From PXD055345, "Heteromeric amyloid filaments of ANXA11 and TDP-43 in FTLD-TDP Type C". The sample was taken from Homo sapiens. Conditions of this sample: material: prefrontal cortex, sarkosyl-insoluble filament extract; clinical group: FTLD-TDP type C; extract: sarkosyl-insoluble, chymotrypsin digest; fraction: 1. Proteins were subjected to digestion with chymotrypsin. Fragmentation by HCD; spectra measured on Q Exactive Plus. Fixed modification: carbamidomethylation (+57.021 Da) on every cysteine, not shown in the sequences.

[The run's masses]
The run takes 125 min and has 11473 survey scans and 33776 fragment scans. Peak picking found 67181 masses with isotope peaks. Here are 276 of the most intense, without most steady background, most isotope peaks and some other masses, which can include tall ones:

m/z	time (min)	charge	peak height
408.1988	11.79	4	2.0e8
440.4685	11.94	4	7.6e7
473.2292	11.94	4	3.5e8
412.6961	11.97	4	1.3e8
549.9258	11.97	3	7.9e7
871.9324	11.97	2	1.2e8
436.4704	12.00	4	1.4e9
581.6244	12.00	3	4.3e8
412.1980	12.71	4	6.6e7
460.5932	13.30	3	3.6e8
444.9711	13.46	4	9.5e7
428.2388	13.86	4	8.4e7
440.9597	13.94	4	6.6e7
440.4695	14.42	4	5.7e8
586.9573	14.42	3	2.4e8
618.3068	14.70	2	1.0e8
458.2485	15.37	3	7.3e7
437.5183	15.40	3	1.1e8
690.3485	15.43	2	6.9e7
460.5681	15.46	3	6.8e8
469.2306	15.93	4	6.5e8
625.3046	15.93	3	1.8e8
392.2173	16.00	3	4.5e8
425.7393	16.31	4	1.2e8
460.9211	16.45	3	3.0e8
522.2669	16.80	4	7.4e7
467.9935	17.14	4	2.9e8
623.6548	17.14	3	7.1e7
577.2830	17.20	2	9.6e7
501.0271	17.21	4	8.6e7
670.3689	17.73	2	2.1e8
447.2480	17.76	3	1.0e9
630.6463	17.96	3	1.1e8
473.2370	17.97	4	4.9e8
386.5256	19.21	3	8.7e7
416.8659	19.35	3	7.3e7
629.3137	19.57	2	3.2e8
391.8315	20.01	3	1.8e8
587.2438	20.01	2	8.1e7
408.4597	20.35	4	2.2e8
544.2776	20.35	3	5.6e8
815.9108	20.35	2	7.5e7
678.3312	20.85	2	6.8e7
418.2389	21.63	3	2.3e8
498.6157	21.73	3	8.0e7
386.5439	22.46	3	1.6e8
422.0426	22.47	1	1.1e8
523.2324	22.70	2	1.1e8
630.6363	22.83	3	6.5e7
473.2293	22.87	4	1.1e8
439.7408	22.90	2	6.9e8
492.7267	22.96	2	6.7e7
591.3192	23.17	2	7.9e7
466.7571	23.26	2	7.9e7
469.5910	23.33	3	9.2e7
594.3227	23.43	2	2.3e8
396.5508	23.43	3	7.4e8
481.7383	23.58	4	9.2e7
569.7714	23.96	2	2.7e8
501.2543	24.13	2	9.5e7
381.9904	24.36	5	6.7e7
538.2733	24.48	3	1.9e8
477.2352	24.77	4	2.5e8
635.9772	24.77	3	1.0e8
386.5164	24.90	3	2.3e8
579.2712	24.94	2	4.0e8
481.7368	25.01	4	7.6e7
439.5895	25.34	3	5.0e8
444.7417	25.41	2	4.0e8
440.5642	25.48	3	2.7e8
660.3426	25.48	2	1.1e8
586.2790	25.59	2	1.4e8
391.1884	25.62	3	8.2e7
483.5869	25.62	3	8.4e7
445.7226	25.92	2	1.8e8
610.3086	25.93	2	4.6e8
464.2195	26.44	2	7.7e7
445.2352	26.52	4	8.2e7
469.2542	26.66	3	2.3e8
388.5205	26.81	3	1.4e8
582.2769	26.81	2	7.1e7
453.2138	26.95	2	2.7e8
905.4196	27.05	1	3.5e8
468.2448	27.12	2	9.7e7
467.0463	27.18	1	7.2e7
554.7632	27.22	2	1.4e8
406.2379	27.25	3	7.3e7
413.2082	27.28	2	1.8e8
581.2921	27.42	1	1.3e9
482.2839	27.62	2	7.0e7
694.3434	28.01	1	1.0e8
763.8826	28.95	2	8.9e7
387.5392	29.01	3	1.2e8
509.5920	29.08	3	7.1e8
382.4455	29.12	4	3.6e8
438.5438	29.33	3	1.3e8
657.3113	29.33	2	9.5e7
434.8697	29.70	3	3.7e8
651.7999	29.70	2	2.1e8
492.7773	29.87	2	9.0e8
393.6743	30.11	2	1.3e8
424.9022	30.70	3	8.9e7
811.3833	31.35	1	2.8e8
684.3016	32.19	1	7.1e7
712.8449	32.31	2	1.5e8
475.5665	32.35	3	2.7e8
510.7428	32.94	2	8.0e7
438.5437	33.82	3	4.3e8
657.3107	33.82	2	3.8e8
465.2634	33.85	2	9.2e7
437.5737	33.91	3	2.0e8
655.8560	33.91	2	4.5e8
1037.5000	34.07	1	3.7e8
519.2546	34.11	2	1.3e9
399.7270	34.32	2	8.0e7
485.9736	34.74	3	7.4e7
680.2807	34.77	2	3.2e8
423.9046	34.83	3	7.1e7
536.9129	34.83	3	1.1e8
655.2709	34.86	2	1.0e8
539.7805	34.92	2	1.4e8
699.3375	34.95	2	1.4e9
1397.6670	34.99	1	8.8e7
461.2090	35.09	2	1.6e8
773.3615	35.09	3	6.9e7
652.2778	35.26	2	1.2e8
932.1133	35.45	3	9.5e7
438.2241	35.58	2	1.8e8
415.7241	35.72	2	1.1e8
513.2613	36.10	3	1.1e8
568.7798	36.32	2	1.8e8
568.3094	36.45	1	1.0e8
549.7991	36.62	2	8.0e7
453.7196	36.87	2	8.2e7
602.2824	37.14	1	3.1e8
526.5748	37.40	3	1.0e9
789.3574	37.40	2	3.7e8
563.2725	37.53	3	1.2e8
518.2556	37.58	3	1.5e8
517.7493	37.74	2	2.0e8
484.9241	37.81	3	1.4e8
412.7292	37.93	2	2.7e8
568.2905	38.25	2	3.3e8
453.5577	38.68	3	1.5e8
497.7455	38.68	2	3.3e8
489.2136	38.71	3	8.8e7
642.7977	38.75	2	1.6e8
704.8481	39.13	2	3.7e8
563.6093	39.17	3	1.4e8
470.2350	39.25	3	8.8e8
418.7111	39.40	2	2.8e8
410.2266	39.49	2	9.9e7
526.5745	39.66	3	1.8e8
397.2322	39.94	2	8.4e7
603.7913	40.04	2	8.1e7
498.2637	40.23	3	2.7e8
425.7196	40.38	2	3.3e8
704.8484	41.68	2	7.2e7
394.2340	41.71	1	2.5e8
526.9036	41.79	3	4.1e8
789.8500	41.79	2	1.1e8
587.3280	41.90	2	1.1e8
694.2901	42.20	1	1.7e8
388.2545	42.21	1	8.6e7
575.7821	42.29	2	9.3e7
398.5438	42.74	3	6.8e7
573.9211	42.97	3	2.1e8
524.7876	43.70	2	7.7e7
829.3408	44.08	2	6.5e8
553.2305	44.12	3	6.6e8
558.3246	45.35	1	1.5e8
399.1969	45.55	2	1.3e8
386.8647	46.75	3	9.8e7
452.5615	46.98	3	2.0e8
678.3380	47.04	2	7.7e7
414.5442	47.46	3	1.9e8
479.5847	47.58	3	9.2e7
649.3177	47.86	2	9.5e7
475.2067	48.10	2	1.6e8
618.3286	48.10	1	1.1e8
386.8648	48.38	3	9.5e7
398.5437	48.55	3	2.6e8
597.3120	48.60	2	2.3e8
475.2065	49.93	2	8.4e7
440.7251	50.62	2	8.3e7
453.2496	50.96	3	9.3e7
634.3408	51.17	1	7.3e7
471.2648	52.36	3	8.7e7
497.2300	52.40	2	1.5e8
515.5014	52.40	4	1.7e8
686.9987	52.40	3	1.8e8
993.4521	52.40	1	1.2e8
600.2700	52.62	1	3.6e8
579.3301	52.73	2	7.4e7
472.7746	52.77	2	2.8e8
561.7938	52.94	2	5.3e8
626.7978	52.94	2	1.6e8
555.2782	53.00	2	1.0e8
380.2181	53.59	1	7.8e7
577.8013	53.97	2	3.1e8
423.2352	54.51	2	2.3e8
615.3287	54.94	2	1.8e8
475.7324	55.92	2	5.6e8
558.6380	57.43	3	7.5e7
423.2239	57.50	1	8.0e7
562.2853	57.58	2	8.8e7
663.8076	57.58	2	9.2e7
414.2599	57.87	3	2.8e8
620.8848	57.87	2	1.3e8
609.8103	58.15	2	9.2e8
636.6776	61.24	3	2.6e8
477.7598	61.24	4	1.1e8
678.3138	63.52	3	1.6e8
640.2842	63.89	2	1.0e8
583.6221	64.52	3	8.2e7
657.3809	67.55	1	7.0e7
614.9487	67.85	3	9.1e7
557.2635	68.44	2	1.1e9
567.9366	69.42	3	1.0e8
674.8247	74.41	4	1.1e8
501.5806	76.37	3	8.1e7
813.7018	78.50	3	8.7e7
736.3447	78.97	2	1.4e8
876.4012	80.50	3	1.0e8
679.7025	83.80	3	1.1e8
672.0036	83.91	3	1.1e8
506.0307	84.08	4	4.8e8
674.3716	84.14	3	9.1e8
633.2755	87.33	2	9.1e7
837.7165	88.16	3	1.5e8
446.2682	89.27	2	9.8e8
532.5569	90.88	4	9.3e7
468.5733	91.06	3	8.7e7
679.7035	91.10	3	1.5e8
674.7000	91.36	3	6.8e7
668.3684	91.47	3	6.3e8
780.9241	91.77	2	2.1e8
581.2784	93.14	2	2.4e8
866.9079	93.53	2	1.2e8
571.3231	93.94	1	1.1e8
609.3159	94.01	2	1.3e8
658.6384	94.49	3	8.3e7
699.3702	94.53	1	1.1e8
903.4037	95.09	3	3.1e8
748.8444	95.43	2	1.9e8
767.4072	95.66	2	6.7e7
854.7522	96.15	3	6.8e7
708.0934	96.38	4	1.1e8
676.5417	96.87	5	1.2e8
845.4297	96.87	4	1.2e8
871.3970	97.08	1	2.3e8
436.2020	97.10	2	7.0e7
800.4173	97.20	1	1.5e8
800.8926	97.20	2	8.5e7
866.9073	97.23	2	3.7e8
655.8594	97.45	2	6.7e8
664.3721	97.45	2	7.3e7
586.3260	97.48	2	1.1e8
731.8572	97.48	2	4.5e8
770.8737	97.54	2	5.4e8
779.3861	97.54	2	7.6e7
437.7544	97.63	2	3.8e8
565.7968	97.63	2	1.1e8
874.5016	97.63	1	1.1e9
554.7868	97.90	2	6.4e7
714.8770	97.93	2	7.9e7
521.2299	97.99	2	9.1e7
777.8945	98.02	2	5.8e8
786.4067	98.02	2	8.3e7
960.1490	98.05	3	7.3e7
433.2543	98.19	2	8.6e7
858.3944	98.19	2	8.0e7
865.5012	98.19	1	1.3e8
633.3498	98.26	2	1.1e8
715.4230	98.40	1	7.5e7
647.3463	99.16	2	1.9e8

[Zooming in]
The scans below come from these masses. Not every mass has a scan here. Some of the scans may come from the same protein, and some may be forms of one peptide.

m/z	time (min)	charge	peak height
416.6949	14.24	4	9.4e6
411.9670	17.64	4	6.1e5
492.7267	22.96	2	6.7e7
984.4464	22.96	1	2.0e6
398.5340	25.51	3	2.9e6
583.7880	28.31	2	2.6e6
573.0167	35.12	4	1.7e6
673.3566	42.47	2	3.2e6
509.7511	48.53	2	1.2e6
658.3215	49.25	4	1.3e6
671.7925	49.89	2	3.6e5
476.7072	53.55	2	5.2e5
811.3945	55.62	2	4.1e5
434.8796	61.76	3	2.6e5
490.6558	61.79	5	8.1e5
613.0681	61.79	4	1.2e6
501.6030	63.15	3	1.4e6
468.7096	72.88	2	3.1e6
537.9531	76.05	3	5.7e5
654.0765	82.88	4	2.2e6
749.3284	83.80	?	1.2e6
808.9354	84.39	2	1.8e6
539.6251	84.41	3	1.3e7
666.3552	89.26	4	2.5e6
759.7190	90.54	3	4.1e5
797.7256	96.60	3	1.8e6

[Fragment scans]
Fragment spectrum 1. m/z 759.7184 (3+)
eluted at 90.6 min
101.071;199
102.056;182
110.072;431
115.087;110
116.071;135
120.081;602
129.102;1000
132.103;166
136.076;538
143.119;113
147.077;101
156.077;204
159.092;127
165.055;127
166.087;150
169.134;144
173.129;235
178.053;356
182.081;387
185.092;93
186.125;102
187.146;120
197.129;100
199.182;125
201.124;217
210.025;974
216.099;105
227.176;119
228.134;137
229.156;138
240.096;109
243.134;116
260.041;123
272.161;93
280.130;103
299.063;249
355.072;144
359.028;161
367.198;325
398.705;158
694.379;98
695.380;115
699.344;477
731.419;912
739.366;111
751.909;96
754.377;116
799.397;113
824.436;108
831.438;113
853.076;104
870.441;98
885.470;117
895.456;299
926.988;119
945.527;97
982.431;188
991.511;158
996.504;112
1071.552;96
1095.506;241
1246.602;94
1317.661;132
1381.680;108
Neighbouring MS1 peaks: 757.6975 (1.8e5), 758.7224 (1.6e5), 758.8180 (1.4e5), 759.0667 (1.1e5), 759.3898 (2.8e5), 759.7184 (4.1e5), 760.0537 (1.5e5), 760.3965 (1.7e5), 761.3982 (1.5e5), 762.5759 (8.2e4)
Assignments: 182.081 y1 | 367.198 y3 | 694.379 y6 | 1381.680 y12 | 699.344 b6 | 398.705 b7²⁺ | 895.456 b8 | 996.504 b9 | 101.071 imm Q | 102.056 imm E | 136.076 imm Y | 695.380 y6 isotope
Leading candidate: RNAELDPVTTEEQVLDVKGY isolated at M+1
Chance of being right: 90%

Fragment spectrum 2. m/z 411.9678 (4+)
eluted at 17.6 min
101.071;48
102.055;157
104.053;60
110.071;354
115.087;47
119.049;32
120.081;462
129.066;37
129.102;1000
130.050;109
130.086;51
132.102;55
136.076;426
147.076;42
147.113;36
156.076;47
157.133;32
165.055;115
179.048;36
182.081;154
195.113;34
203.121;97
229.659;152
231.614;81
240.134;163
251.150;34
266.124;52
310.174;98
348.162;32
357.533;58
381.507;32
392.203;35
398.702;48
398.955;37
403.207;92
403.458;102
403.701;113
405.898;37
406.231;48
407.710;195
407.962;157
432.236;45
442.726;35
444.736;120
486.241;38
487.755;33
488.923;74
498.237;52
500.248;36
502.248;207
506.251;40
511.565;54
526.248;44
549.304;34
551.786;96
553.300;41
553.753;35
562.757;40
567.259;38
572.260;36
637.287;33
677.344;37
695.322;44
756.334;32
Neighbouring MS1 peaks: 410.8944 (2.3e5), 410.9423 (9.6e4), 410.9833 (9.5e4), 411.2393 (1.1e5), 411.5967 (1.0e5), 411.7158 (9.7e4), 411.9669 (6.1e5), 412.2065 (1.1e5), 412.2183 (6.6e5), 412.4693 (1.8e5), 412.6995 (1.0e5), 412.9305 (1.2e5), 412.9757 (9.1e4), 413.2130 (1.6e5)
Assignments: 182.081 y1 | 310.174 y2 | 526.248 y4 | 756.334 y6 | 442.726 y7²⁺ | 381.507 y9³⁺ | 506.251 y12³⁺ | 129.102 b2²⁺ | 147.076 y2-NH3²⁺ | 637.287 y5-H2O | 498.237 y8-H2O²⁺ | 562.757 y9-H2O²⁺ | 551.786 b9-NH3²⁺ | 407.710 parent-NH3⁴⁺ | 102.055 imm E | 120.081 imm F | 136.076 imm Y | 407.962 parent-NH3⁴⁺ isotope
Leading candidate: KKVFEEKTESEKY
Chance of being right: 99%

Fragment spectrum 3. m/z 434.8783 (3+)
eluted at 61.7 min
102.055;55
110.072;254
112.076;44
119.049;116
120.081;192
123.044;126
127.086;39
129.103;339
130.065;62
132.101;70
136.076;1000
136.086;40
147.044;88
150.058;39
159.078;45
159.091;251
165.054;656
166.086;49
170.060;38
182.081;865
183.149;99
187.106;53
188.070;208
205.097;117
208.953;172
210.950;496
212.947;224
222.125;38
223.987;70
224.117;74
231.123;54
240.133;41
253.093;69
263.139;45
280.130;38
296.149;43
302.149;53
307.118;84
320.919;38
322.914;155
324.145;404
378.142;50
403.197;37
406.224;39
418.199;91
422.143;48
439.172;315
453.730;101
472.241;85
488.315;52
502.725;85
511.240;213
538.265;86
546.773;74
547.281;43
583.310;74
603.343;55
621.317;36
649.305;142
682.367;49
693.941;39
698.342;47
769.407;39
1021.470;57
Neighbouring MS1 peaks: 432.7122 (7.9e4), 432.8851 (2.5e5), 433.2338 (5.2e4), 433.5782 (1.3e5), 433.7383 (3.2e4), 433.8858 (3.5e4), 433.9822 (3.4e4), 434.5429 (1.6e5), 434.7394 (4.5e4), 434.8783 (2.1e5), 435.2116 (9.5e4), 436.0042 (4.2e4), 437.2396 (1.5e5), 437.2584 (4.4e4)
Assignments: 182.081 y1 | 324.145 b2 | 439.172 b3 | 649.305 b5 | 453.730 b7²⁺ | 1021.470 b8 | 511.240 b8²⁺ | 263.139 y2-H2O | 502.725 b8-NH3²⁺ | 296.149 a2 | 621.317 a5 | 253.093 int. HD | 472.241 int. KEDV | 583.310 int. PIKED | 102.055 imm E | 110.072 imm H | 136.076 imm Y | 159.091 imm W
Leading candidate: WHDPIKEDVY isolated at M+1
Chance of being right: 99%

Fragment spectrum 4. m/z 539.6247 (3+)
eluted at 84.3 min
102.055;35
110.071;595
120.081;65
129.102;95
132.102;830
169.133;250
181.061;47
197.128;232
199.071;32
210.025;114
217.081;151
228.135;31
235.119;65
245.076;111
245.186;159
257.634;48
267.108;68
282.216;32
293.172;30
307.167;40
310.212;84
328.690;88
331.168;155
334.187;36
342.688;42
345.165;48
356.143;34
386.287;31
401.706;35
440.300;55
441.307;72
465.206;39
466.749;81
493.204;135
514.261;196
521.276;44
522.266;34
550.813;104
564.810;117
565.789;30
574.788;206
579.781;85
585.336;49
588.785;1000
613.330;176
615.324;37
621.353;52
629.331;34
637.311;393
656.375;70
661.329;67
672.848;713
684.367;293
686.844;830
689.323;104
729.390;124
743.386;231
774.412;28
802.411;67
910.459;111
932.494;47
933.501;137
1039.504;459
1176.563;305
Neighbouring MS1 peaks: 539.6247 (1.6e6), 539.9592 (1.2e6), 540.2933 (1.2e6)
Assignments: 132.102 y1 | 245.186 y2 | 441.307 y4 | 933.501 y8 | 245.076 b2 | 514.261 b4 | 257.634 b4²⁺ | 613.330 b5 | 307.167 b5²⁺ | 684.367 b6 | 342.688 b6²⁺ | 910.459 b8 | 1039.504 b9 | 1176.563 b10 | 588.785 b10²⁺ | 637.311 b11²⁺ | 686.844 b12²⁺ | 743.386 b13²⁺ | 621.353 y11-H2O²⁺ | 579.781 b10-H2O²⁺ | 217.081 a2 | 585.336 a5 | 656.375 a6 | 169.133 int. PV-CO | 197.128 int. PV | 235.119 int. HP | 267.108 int. EH | 310.212 int. PVL | 334.187 int. HPV | 356.143 int. PEE | 440.300 int. LRVA | 493.204 int. PEEH | 689.323 int. PEEHPV | 102.055 imm E | 110.071 imm H
Leading candidate: N(+0.98)ELRVAPEEHPVLL
Chance of being right: 98%

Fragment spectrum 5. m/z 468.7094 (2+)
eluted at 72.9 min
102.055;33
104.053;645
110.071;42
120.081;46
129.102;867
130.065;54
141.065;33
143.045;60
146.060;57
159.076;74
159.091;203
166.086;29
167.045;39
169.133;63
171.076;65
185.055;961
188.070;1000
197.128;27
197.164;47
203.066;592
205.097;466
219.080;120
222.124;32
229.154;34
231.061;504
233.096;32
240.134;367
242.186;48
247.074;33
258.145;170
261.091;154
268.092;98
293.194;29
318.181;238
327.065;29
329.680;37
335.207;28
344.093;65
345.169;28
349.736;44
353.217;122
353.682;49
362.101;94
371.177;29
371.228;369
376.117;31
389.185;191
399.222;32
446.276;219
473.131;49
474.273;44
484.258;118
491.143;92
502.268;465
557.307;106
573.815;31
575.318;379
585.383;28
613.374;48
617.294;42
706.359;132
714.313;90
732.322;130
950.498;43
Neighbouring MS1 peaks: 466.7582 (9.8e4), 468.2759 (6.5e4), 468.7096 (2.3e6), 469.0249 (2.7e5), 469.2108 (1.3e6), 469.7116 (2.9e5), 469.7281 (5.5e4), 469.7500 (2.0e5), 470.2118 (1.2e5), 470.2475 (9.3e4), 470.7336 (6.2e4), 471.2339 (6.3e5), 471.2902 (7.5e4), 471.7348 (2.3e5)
Assignments: 205.097 y1 | 318.181 y2 | 446.276 y3 | 575.318 y4 | 706.359 y5 | 353.682 y5²⁺ | 231.061 b2 | 362.101 b3 | 491.143 b4 | 732.322 b6 | 557.307 y4-H2O | 345.169 y5-NH3²⁺ | 344.093 b3-H2O | 473.131 b4-H2O | 714.313 b6-H2O | 203.066 a2 | 353.217 int. EKI-H2O | 371.177 int. MEK-H2O | 371.228 int. EKI | 376.117 int. DME | 389.185 int. MEK | 502.268 int. MEKI | 102.055 imm E | 104.053 imm M | 159.091 imm W
Leading candidate: DDMEKIW
Chance of being right: 98%

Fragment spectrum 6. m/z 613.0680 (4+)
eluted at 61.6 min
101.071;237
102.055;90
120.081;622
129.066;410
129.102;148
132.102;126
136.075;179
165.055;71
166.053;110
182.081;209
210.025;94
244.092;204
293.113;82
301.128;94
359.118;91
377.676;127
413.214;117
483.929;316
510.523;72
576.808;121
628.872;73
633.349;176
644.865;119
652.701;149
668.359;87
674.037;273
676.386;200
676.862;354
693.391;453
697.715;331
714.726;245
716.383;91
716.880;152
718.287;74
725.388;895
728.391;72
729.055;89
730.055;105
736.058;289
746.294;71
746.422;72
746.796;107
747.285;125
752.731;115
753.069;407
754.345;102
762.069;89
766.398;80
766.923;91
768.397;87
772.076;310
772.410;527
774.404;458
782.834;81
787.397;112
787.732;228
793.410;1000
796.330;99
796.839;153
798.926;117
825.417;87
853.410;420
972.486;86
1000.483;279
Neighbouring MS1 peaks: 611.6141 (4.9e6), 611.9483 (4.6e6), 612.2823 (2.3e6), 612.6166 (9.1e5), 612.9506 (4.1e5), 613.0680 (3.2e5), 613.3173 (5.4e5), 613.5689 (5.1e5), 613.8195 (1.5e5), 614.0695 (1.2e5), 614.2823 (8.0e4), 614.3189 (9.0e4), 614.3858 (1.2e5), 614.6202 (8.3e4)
Assignments: 166.053 y1 | 576.808 y10²⁺ | 633.349 y11²⁺ | 676.862 y12²⁺ | 725.388 y13²⁺ | 483.929 y13³⁺ | 798.926 y14²⁺ | 674.037 y18³⁺ | 697.715 y19³⁺ | 736.058 y20³⁺ | 774.404 y21³⁺ | 793.410 y22³⁺ | 129.066 b2 | 244.092 b3 | 359.118 b4 | 754.345 b8 | 377.676 b8²⁺ | 853.410 b9 | 1000.483 b10 | 729.055 b21³⁺ | 762.069 b22³⁺ | 102.055 y1-CH4SO | 644.865 y12-CH4SO²⁺ | 668.359 y12-NH3²⁺ | 693.391 y13-CH4SO²⁺ | 716.383 y13-H2O²⁺ | 716.880 y13-NH3²⁺ | 766.923 y14-CH4SO²⁺ | 101.071 a2 | 825.417 a9 | 972.486 a10 | 120.081 imm F
Leading candidate: AGDDAPRAVFPSIVGRPRHQGVM(+15.99)
Chance of being right: 98%

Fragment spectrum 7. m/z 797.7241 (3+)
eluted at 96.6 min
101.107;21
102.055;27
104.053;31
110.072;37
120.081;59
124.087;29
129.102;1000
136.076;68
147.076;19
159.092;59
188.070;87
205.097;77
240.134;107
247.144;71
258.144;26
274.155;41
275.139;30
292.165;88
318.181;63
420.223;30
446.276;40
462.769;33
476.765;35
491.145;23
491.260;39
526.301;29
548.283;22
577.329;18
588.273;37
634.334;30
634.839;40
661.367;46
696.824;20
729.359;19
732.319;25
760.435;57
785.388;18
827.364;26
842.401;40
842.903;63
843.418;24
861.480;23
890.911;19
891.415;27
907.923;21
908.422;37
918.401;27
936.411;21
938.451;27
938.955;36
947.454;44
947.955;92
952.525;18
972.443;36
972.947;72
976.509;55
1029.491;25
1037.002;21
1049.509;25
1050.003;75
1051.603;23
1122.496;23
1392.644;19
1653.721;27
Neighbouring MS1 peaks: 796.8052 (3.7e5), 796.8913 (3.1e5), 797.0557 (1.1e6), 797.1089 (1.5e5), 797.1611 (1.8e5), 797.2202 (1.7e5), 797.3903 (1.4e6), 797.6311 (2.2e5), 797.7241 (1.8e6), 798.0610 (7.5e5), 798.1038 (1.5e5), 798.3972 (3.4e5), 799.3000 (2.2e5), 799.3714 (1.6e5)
Assignments: 205.097 y1 | 318.181 y2 | 446.276 y3 | 936.411 y7 | 1122.496 y8 | 1050.003 y17²⁺ | 292.165 b2 | 634.839 b11²⁺ | 785.388 b13²⁺ | 842.903 b14²⁺ | 908.422 b15²⁺ | 972.947 b16²⁺ | 1037.002 b17²⁺ | 918.401 y7-H2O | 274.155 b2-H2O | 275.139 b2-NH3 | 101.107 a1 | 491.145 int. DDME | 102.055 imm E | 104.053 imm M | 110.072 imm H | 136.076 imm Y | 159.092 imm W
Leading candidate: KYPIEH(+15.99)GIVTNWDDMEKIW isolated at M+1
Chance of being right: 95%

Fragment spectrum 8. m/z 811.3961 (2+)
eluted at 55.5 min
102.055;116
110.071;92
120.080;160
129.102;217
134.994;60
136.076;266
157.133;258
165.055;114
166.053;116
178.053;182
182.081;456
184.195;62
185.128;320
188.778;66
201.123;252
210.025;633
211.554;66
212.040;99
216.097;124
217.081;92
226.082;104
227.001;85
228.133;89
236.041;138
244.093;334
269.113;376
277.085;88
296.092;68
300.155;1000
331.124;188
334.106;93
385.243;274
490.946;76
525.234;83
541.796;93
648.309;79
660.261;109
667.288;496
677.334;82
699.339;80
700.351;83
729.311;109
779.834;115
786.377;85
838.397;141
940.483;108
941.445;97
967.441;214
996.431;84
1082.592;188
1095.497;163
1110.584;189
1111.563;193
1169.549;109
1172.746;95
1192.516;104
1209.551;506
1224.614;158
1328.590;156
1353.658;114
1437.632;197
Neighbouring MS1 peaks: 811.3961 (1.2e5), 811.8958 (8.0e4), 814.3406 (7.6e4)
Assignments: 182.081 y1 | 269.113 y2 | 838.397 y7 | 967.441 y8 | 1095.497 y9 | 1209.551 y10 | 1437.632 y12 | 185.128 b2 | 300.155 b3 | 940.483 b8 | 1110.584 b10 | 1224.614 b11 | 1353.658 b12 | 677.334 b12²⁺ | 1192.516 y10-NH3 | 157.133 a2 | 1082.592 a10 | 216.097 int. NE-CO | 217.081 int. ES | 226.082 int. NE-H2O | 228.133 int. IN | 244.093 int. NE | 331.124 int. NES | 102.055 imm E | 136.076 imm Y
Leading candidate: LADINQERGINESY
Chance of being right: 99%

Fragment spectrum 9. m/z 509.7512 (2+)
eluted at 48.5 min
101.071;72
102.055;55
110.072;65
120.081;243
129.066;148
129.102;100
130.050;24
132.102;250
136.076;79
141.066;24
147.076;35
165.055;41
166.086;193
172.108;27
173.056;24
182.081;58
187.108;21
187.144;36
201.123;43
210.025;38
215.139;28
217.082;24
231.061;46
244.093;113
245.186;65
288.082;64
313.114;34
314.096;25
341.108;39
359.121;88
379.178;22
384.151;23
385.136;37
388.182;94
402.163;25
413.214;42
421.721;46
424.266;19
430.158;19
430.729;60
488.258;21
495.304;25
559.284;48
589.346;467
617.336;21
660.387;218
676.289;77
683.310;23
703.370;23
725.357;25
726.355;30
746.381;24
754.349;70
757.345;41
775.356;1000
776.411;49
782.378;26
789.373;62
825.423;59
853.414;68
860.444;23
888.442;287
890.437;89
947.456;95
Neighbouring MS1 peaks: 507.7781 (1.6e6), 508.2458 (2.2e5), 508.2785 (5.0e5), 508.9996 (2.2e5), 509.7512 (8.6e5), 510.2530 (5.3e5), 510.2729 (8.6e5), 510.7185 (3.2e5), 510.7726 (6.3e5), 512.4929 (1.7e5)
Compared with scan 6, the neutral mass is about 1430.76 Da lighter. Recurring here: that scan's b2, b3, b4, b8 and b9.
Assignments: 166.086 y1 | 589.346 y5 | 660.387 y6 | 890.437 y8 | 947.456 y9 | 129.066 b2 | 244.093 b3 | 359.121 b4 | 430.158 b5 | 683.310 b7 | 754.349 b8 | 853.414 b9 | 341.108 b4-H2O | 101.071 a2 | 402.163 a5 | 726.355 a8 | 825.423 a9 | 288.082 int. GDD | 424.266 int. PRAV | 120.081 imm F
Leading candidate: AGDDAPRAVF
Chance of being right: 99%

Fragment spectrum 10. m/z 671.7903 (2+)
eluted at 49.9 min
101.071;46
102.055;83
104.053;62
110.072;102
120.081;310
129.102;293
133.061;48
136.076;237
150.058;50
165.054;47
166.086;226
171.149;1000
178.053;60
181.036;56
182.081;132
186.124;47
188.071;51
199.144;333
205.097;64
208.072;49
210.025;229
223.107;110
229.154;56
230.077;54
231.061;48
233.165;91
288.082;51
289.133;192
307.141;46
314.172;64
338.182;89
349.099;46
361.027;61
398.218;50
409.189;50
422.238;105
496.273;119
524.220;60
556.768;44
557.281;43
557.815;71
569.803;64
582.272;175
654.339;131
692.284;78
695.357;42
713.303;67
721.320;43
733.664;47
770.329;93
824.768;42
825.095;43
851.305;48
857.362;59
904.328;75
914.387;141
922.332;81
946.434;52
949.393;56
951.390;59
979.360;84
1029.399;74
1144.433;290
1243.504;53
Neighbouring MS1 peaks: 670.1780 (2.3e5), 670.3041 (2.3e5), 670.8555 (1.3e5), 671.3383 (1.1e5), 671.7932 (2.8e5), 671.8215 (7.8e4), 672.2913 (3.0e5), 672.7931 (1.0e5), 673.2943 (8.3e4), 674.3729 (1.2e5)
Assignments: 166.086 y1 | 223.107 y2 | 422.238 y4 | 582.272 y5 | 713.303 y6 | 770.329 y7 | 857.362 y8 | 914.387 y9 | 1029.399 y10 | 1144.433 y11 | 1243.504 y12 | 199.144 b2 | 314.172 b3 | 205.097 y2-H2O | 904.328 b9-NH3 | 171.149 a2 | 231.061 int. DN(+0.98) | 288.082 int. DN(+0.98)G | 289.133 int. CK | 349.099 int. GMC | 104.053 imm M | 120.081 imm F
Leading candidate: VVDN(+0.98)GSGMCKAGF
Chance of being right: 99%

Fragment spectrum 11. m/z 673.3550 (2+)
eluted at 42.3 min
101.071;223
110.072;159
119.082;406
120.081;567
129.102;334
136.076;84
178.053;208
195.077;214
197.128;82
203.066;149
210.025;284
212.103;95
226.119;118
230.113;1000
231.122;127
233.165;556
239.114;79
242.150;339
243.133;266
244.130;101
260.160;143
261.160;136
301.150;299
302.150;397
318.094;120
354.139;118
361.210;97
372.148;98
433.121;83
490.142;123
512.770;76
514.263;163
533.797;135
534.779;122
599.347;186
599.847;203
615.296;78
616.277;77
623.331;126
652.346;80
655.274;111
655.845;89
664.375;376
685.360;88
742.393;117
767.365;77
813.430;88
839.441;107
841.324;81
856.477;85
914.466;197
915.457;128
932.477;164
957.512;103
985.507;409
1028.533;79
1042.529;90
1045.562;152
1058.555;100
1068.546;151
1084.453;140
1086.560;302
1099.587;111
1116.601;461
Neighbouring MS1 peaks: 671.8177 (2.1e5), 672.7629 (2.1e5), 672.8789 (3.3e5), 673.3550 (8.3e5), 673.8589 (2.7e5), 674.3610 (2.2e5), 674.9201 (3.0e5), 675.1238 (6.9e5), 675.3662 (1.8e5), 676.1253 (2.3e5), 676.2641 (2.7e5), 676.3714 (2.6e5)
Assignments: 260.160 y2 | 361.210 y3 | 932.477 y8 | 1045.562 y9 | 1116.601 y10 | 230.113 b2 | 301.150 b3 | 685.360 b6 | 813.430 b7 | 914.466 b8 | 985.507 b9 | 1086.560 b10 | 242.150 y2-H2O | 243.133 y2-NH3 | 915.457 y8-NH3 | 1028.533 y9-NH3 | 212.103 b2-H2O | 1068.546 b10-H2O | 534.779 b10-H2O²⁺ | 957.512 a9 | 1058.555 a10 | 101.071 imm Q
Leading candidate: TQALDRQTATQL
Chance of being right: 99%

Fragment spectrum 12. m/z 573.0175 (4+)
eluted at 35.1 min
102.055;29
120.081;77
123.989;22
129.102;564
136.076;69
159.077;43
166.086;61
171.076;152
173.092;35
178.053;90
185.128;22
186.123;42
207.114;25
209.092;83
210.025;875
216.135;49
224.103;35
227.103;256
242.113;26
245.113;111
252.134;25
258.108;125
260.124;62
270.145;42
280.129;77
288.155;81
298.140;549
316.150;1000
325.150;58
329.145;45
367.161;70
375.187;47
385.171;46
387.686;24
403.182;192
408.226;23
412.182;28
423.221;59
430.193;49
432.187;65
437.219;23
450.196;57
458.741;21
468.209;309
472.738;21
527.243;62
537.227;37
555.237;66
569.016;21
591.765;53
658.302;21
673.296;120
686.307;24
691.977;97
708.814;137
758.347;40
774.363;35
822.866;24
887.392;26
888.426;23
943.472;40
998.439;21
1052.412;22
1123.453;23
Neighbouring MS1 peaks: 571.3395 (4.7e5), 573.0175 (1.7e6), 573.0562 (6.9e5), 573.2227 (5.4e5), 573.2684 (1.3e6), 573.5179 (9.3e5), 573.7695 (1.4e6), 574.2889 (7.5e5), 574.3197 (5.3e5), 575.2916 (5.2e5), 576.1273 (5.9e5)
Assignments: 166.086 y1 | 408.226 y4 | 527.243 y9²⁺ | 591.765 y10²⁺ | 673.296 y11²⁺ | 708.814 y12²⁺ | 758.347 y13²⁺ | 822.866 y14²⁺ | 887.392 y15²⁺ | 691.977 y18³⁺ | 216.135 b2 | 774.363 b7 | 387.686 b7²⁺ | 437.219 b8²⁺ | 472.738 b9²⁺ | 998.439 b18²⁺ | 102.055 imm E | 120.081 imm F | 136.076 imm Y
Leading candidate: SKGDKEEVAYEERACEGGKF
Chance of being right: 90%

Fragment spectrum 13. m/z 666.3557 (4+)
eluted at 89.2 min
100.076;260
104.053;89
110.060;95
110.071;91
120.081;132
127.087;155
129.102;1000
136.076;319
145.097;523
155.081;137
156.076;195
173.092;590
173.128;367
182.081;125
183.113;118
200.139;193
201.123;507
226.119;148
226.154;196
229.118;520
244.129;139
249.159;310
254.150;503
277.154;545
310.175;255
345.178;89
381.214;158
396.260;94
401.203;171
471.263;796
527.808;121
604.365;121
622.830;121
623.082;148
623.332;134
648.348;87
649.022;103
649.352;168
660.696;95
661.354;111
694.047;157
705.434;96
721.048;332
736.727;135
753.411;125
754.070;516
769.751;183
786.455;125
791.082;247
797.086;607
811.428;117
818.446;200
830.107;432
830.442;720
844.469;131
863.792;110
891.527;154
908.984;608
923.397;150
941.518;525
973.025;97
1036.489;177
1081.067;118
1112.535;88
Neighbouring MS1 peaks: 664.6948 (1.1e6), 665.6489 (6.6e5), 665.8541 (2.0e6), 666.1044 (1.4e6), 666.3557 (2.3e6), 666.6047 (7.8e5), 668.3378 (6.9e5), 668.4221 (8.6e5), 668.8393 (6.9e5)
Assignments: 182.081 y1 | 310.175 y2 | 381.214 y3 | 705.434 y6 | 753.411 y13²⁺ | 908.984 y16²⁺ | 973.025 y17²⁺ | 649.022 y17³⁺ | 1081.067 y19²⁺ | 721.048 y19³⁺ | 754.070 y20³⁺ | 797.086 y21³⁺ | 830.107 y22³⁺ | 622.830 y22⁴⁺ | 863.792 y23³⁺ | 173.092 b2 | 401.203 b4 | 155.081 b2-H2O | 254.150 b3-H2O | 145.097 a2 | 661.354 parent-H2O⁴⁺ | 345.178 int. TDK | 396.260 int. PKVA | 104.053 imm M | 136.076 imm Y | 623.082 y22⁴⁺ isotope | 623.332 y22⁴⁺ 2nd isotope | 649.352 y17³⁺ isotope | 830.442 y22³⁺ isotope
Leading candidate: ATVEVTDKPVDEALREAMPKVAKY isolated at M+2
Chance of being right: 99%

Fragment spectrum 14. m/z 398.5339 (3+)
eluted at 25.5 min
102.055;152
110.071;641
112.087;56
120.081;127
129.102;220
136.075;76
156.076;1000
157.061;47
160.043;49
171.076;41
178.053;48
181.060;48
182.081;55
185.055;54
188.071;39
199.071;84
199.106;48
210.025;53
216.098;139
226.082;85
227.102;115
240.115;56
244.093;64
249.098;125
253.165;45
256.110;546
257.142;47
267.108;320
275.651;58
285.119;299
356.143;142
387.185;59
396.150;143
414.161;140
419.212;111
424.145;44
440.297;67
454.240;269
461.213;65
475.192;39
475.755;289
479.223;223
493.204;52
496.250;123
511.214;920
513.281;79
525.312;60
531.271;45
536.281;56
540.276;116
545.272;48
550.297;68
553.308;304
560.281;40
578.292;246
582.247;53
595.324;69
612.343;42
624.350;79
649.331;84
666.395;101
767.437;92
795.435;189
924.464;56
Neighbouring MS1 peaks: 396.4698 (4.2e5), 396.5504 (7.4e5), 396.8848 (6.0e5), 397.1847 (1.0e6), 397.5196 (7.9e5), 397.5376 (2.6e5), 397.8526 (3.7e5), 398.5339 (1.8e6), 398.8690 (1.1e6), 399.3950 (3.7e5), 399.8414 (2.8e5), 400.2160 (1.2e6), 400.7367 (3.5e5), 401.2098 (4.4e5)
Assignments: 156.076 y1 | 285.119 y2 | 414.161 y3 | 511.214 y4 | 256.110 y4²⁺ | 582.247 y5 | 419.212 y7²⁺ | 475.755 y8²⁺ | 540.276 y9²⁺ | 244.093 b2 | 513.281 b4 | 257.142 b4²⁺ | 612.343 b5 | 267.108 y2-H2O | 396.150 y3-H2O | 493.204 y4-H2O | 531.271 y9-H2O²⁺ | 226.082 b2-H2O | 496.250 b4-NH3 | 595.324 b5-NH3 | 216.098 a2 | 199.106 int. PE-CO | 227.102 int. PE | 356.143 int. PEE | 440.297 int. LRVA | 102.055 imm E | 110.071 imm H | 112.087 imm R-NH3
Leading candidate: NELRVAPEEH
Chance of being right: 99%

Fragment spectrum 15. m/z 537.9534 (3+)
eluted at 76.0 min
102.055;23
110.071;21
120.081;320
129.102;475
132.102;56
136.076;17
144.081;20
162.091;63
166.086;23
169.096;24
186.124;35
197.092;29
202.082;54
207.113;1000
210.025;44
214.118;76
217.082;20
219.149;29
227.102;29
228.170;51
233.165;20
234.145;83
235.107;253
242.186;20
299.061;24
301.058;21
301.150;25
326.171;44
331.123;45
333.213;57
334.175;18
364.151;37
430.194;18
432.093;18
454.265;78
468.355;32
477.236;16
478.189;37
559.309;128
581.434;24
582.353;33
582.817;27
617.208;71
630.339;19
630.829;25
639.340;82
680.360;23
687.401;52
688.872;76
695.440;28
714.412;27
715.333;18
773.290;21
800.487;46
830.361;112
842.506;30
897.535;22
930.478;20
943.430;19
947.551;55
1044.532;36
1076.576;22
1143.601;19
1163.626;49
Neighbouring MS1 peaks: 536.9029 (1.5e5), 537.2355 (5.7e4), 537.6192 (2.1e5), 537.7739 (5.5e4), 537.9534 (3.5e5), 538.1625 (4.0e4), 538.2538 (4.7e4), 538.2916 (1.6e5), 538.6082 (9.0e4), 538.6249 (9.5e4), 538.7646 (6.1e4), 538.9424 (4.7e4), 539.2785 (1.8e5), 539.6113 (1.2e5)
Assignments: 234.145 y2 | 333.213 y3 | 559.309 y5 | 687.401 y6 | 800.487 y7 | 947.551 y8 | 1163.626 y10 | 639.340 y11²⁺ | 688.872 y12²⁺ | 235.107 b2 | 334.175 b3 | 630.339 y11-H2O²⁺ | 630.829 y11-NH3²⁺ | 207.113 a2 | 186.124 int. VN-CO | 202.082 int. NS | 214.118 int. VN | 217.082 int. SE | 227.102 int. PE | 228.170 int. VK | 242.186 int. LK | 301.150 int. VNS | 326.171 int. PEV | 331.123 int. NSE | 364.151 int. SEF | 430.194 int. VNSE | 454.265 int. KPEV | 477.236 int. SEFL | 478.189 int. NSEF | 102.055 imm E | 120.081 imm F
Leading candidate: SFVNSEFLKPEVKS isolated at M+1
Chance of being right: 99%

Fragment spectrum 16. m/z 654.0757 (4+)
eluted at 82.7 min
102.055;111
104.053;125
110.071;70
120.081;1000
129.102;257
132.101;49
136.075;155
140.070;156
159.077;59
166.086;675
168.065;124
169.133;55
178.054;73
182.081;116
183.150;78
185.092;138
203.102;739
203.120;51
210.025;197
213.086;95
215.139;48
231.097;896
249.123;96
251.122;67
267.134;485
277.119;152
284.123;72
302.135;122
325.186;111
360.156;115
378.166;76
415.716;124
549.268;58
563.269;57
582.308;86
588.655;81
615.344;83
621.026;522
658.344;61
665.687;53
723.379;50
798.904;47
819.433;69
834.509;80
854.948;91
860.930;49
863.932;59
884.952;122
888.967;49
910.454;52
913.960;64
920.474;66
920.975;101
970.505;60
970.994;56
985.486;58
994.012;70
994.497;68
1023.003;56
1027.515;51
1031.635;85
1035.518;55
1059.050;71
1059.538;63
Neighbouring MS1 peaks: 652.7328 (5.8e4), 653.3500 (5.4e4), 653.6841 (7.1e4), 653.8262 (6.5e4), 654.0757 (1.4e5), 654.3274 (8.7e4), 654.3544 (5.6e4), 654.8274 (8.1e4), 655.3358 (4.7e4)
Assignments: 166.086 y1 | 267.134 y2 | 994.012 y16²⁺ | 231.097 b2 | 302.135 b3 | 723.379 b7 | 798.904 b14²⁺ | 1035.518 b18²⁺ | 249.123 y2-H2O | 378.166 y3-H2O | 985.486 y16-NH3²⁺ | 213.086 b2-H2O | 284.123 b3-H2O | 203.102 a2 | 277.119 int. FE | 325.186 int. PLN | 102.055 imm E | 104.053 imm M | 120.081 imm F
Leading candidate: TEAPLNPKANREKM(+15.99)TQIMFETF isolated at M+1
Chance of being right: 55%
Also possible: TEAPLNPKANREKMTQIM(+15.99)FETF isolated at M+1 - 15%; TEAPLNPKAN(+0.98)REKM(+15.99)TQIMFETF - 5%; TEAPLNPKANREKM(+15.99)TQ(+0.98)IMFETF - 5%; none of these - 20%

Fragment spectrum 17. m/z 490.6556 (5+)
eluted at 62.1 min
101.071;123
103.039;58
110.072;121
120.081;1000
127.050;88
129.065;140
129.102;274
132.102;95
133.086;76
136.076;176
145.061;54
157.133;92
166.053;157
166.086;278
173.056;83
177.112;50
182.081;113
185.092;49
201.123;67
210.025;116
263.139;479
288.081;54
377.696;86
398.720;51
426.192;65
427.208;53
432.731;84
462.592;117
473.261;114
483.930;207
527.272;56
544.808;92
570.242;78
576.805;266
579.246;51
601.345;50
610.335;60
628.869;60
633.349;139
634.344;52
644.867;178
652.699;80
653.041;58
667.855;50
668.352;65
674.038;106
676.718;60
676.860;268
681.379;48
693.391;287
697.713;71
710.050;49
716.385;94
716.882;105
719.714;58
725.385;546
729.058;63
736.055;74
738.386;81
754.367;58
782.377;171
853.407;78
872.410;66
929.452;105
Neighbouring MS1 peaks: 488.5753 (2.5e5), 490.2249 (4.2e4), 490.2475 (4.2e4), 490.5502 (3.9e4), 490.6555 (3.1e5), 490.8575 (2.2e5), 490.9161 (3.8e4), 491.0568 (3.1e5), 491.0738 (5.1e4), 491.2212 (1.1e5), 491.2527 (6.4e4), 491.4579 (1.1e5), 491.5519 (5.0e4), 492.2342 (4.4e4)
Same neutral mass as scan 6, at another charge and at about the same time. The peaks in common include that scan's y10²⁺, y11²⁺, y12²⁺, y13²⁺, y13³⁺, y18³⁺, y19³⁺ and y20³⁺.
Assignments: 166.053 y1 | 527.272 y9²⁺ | 576.805 y10²⁺ | 633.349 y11²⁺ | 676.860 y12²⁺ | 725.385 y13²⁺ | 483.930 y13³⁺ | 674.038 y18³⁺ | 697.713 y19³⁺ | 736.055 y20³⁺ | 129.065 b2 | 853.407 b9 | 427.208 b9²⁺ | 710.050 b20³⁺ | 729.058 b21³⁺ | 201.123 y2-CH4SO | 570.242 y5-NH3 | 544.808 y10-CH4SO²⁺ | 601.345 y11-CH4SO²⁺ | 644.867 y12-CH4SO²⁺ | 667.855 y12-H2O²⁺ | 668.352 y12-NH3²⁺ | 693.391 y13-CH4SO²⁺ | 716.385 y13-H2O²⁺ | 716.882 y13-NH3²⁺ | 101.071 a2 | 145.061 int. GD-CO | 173.056 int. GD | 185.092 int. PS | 288.081 int. GDD | 110.072 imm H | 120.081 imm F
Leading candidate: AGDDAPRAVFPSIVGRPRHQGVM(+15.99)
Chance of being right: 99%

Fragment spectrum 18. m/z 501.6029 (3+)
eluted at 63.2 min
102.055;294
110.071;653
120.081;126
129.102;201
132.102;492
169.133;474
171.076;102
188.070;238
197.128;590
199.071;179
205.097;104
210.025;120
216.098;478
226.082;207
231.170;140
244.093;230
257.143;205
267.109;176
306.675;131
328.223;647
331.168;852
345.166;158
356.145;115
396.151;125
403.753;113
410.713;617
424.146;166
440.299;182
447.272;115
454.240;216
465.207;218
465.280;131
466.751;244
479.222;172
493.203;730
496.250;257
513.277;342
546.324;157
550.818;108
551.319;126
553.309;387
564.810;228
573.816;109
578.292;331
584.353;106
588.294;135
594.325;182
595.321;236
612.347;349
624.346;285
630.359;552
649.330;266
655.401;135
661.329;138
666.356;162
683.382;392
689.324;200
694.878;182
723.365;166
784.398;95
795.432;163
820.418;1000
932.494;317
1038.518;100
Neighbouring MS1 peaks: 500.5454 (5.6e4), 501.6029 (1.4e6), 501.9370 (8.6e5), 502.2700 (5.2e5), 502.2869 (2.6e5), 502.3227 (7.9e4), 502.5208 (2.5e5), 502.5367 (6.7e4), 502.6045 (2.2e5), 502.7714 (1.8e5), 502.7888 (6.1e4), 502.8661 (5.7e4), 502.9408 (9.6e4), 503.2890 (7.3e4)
Against scan 14, the neutral mass is about 309.21 Da heavier. The peaks in common include scan 14's b2, b4, b4²⁺ and b5. Shifted by that mass, divided by the ion's charge: scan 14's y1 to 465.280 (y4 here), y2 to 594.325 (y5 here), y3 to 723.365 (y6 here), y4 to 820.418 (y7 here), y4²⁺ to 410.713 (y7²⁺ here).
Assignments: 132.102 y1 | 231.170 y2 | 328.223 y3 | 465.280 y4 | 594.325 y5 | 723.365 y6 | 820.418 y7 | 410.713 y7²⁺ | 573.816 y10²⁺ | 630.359 y11²⁺ | 694.878 y12²⁺ | 244.093 b2 | 513.277 b4 | 257.143 b4²⁺ | 612.347 b5 | 306.675 b5²⁺ | 683.382 b6 | 1038.518 b9 | 588.294 b10²⁺ | 447.272 y4-H2O | 564.810 y10-H2O²⁺ | 226.082 b2-H2O | 496.250 b4-NH3 | 595.321 b5-NH3 | 666.356 b6-NH3 | 216.098 a2 | 584.353 a5 | 169.133 int. PV-CO | 197.128 int. PV | 267.109 int. EH | 356.145 int. PEE | 396.151 int. EEH | 440.299 int. LRVA | 493.203 int. PEEH | 689.324 int. PEEHPV | 102.055 imm E | 110.071 imm H
Leading candidate: NELRVAPEEHPVL
Chance of being right: 99%

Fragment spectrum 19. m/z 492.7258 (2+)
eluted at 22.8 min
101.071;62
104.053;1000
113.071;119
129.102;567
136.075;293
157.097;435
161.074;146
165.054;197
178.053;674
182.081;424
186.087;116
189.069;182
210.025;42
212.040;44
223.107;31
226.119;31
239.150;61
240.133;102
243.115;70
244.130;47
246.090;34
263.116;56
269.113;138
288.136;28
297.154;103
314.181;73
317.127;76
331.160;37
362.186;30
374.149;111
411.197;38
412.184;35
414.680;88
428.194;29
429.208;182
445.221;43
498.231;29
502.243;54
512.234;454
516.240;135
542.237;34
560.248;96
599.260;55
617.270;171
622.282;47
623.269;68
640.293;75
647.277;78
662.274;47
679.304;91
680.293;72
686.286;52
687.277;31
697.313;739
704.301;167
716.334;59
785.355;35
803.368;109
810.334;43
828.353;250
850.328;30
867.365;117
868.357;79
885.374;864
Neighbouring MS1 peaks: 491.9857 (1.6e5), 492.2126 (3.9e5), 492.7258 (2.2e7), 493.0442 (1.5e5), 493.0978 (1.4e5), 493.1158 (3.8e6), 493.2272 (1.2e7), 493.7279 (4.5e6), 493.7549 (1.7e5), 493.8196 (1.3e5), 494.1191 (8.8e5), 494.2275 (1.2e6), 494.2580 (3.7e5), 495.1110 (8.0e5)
Assignments: 182.081 y1 | 269.113 y2 | 512.234 y4 | 640.293 y5 | 697.313 y6 | 828.353 y7 | 414.680 y7²⁺ | 885.374 y8 | 157.097 b2 | 288.136 b3 | 716.334 b7 | 803.368 b8 | 622.282 y5-H2O | 623.269 y5-NH3 | 679.304 y6-H2O | 680.293 y6-NH3 | 867.365 y8-H2O | 785.355 b8-H2O | 129.102 a2 | 161.074 int. GM-CO | 186.087 int. GQ | 189.069 int. GM | 244.130 int. KD | 246.090 int. GMG | 314.181 int. GQK | 317.127 int. MGQ | 331.160 int. KDS | 374.149 int. GMGQ | 429.208 int. GQKD | 445.221 int. MGQK | 101.071 imm Q | 104.053 imm M | 136.075 imm Y
Leading candidate: VGMGQKDSY
Chance of being right: 99%

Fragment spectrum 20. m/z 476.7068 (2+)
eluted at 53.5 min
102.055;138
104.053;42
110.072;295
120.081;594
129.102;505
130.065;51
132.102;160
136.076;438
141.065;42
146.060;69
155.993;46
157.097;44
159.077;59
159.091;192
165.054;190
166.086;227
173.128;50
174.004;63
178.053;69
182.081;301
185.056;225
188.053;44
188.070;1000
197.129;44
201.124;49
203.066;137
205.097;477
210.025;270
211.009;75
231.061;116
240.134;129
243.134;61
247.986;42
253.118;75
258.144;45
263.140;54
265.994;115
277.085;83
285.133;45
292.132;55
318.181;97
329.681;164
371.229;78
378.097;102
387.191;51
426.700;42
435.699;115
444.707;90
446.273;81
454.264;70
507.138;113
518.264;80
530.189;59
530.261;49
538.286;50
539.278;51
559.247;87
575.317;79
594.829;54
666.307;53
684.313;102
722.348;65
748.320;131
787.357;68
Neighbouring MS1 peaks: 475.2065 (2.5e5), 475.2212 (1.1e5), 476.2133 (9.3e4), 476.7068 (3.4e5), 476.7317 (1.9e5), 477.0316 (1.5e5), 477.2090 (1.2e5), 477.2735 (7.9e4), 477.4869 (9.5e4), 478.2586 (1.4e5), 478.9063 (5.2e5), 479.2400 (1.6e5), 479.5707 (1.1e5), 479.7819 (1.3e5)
Relative to scan 5, this peptide measures about 15.99 Da heavier. Recurring here: that scan's b2, y1, y2, y3 and y4. Moved by the same mass: scan 5's b3 to 378.097, b4 to 507.138, b6 to 748.320, y5 to 722.348.
Assignments: 205.097 y1 | 318.181 y2 | 446.273 y3 | 575.317 y4 | 722.348 y5 | 231.061 b2 | 378.097 b3 | 507.138 b4 | 748.320 b6 | 203.066 a2 | 444.707 parent-CH4SO²⁺ | 102.055 imm E | 104.053 imm M | 159.091 imm W
Leading candidate: DDM(+15.99)EKIW
Chance of being right: 98%

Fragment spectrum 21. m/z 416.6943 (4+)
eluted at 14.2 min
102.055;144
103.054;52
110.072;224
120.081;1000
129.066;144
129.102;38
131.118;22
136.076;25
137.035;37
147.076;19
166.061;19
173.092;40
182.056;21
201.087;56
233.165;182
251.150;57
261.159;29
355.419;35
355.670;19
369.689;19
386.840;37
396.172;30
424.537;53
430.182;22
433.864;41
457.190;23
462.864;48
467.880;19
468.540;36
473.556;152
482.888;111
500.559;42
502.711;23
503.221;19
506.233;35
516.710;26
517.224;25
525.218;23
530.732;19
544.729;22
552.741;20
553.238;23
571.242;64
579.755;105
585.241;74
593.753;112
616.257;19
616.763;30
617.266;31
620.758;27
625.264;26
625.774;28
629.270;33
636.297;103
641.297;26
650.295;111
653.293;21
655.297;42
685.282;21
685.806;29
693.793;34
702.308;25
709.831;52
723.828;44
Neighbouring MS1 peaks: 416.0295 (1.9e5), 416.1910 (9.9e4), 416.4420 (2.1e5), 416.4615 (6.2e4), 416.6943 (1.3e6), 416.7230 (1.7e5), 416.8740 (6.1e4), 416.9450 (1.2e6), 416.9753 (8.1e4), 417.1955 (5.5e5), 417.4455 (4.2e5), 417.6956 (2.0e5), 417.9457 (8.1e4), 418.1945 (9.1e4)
Assignments: no ion series assigned
Leading candidate: not identified

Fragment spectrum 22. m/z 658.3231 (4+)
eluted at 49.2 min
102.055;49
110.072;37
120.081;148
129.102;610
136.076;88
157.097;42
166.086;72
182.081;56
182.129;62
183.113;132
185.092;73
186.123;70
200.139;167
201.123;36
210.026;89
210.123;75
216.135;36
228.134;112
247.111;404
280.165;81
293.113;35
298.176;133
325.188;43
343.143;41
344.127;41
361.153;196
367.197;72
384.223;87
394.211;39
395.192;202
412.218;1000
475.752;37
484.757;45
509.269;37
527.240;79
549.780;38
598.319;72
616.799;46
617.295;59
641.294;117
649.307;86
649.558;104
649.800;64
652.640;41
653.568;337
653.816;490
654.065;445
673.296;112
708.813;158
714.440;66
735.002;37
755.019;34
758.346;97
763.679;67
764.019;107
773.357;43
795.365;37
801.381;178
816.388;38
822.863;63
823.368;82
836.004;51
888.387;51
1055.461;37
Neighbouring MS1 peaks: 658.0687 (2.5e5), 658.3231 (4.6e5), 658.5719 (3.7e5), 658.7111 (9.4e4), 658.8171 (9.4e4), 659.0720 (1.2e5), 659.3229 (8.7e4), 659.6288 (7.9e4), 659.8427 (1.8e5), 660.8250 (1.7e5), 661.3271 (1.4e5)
Assignments: 166.086 y1 | 527.240 y9²⁺ | 673.296 y11²⁺ | 708.813 y12²⁺ | 758.346 y13²⁺ | 822.863 y14²⁺ | 763.679 y20³⁺ | 801.381 y21³⁺ | 228.134 b2 | 210.123 b2-H2O | 484.757 b9-NH3²⁺ | 598.319 b11-H2O²⁺ | 200.139 a2 | 653.568 parent-H2O⁴⁺ | 653.816 parent-NH3⁴⁺ | 102.055 imm E | 120.081 imm F | 136.076 imm Y | 654.065 parent-NH3⁴⁺ isotope | 764.019 y20³⁺ isotope | 823.368 y14²⁺ isotope
Leading candidate: QVLSKGDKEEVAYEERACEGGKF isolated at M+1
Chance of being right: 90%

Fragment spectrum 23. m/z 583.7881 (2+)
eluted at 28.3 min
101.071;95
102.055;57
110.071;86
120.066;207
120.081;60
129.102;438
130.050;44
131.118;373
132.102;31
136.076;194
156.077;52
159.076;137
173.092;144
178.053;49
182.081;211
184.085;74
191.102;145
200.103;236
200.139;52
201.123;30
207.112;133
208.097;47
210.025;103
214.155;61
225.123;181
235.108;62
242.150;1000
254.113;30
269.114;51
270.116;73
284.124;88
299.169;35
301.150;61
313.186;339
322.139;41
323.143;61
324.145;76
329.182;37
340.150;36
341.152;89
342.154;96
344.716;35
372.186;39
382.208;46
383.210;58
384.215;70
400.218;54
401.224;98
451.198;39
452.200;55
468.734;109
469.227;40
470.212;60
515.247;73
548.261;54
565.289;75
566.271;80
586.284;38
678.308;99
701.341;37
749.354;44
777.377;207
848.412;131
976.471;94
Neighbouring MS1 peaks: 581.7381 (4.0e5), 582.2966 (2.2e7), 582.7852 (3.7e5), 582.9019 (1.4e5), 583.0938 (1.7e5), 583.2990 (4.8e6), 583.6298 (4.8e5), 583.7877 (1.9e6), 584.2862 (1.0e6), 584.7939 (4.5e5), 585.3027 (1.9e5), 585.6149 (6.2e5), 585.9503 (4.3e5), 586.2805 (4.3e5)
Assignments: 120.066 y1 | 191.102 y2 | 200.139 b2 | 329.182 b3 | 400.218 b4 | 515.247 b5 | 678.308 b6 | 777.377 b7 | 848.412 b8 | 976.471 b9 | 102.055 y1-H2O | 173.092 y2-H2O | 301.150 y3-H2O | 372.186 y4-H2O | 382.208 b4-H2O | 299.169 int. VAQ | 101.071 imm Q | 136.076 imm Y
Leading candidate: AKEADYVAQAT
Chance of being right: 99%

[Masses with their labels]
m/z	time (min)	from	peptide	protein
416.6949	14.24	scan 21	unknown	-
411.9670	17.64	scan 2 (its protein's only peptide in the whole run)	KKVFEEKTESEKY	MTRES1 (rests on one peptide)
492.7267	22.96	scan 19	VGMGQKDSY	ACTB (or a close relative)
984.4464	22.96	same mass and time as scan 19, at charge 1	VGMGQKDSY	ACTB (or a close relative)
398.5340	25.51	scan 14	NELRVAPEEH	ACTB (or a close relative)
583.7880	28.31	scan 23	AKEADYVAQAT	HEBP1
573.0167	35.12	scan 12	SKGDKEEVAYEERACEGGKF	HEBP1
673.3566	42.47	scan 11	TQALDRQTATQL	RPL7A
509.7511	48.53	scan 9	AGDDAPRAVF	ACTB (or a close relative)
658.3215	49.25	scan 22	QVLSKGDKEEVAYEERACEGGKF isolated at M+1	HEBP1
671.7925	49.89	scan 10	VVDN(+0.98)GSGMCKAGF	ACTB (or a close relative)
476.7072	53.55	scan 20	DDM(+15.99)EKIW	ACTB (or a close relative)
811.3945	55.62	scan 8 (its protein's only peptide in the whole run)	LADINQERGINESY	PPT1 (rests on one peptide)
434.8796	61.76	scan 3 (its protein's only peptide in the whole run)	WHDPIKEDVY isolated at M+1	PPT1 (rests on one peptide)
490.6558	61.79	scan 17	AGDDAPRAVFPSIVGRPRHQGVM(+15.99)	ACTB (or a close relative)
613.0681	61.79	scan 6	AGDDAPRAVFPSIVGRPRHQGVM(+15.99)	ACTB (or a close relative)
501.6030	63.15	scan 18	NELRVAPEEHPVL	ACTB (or a close relative)
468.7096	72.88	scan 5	DDMEKIW	ACTB (or a close relative)
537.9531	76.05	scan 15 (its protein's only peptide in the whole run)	SFVNSEFLKPEVKS isolated at M+1	PRKCB (rests on one peptide)
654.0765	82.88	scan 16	TEAPLNPKANREKM(+15.99)TQIMFETF isolated at M+1 (modification uncertain)	ACTB (or a close relative)
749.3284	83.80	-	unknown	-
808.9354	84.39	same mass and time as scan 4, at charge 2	N(+0.98)ELRVAPEEHPVLL	ACTB (or a close relative)
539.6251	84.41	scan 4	N(+0.98)ELRVAPEEHPVLL	ACTB (or a close relative)
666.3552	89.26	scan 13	ATVEVTDKPVDEALREAMPKVAKY isolated at M+2	HEBP1
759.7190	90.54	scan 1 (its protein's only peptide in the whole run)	RNAELDPVTTEEQVLDVKGY isolated at M+1	MFN2 (rests on one peptide)
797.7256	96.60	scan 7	KYPIEH(+15.99)GIVTNWDDMEKIW isolated at M+1	ACTB (or a close relative)

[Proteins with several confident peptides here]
- Scans 3 and 8: 2 peptides of Palmitoyl-protein thioesterase 1 (PPT1, P50897). These scans cover residues 186-195 and 202-215 of its 306 residues.
- Scans 4, 5, 6, 7, 9, 10, 14, 16, 17, 18, 19 and 20: 10 peptides of Actin, cytoplasmic 1 (ACTB, P60709). These scans cover residues 9-53, 68-86 and 92-127 of its 375 residues. Each could also come from a close relative.
- Scans 12, 13, 22 and 23: 4 peptides of Heme-binding protein 1 (HEBP1, Q9NRV9). These scans cover residues 19-65 and 139-149 of its 189 residues.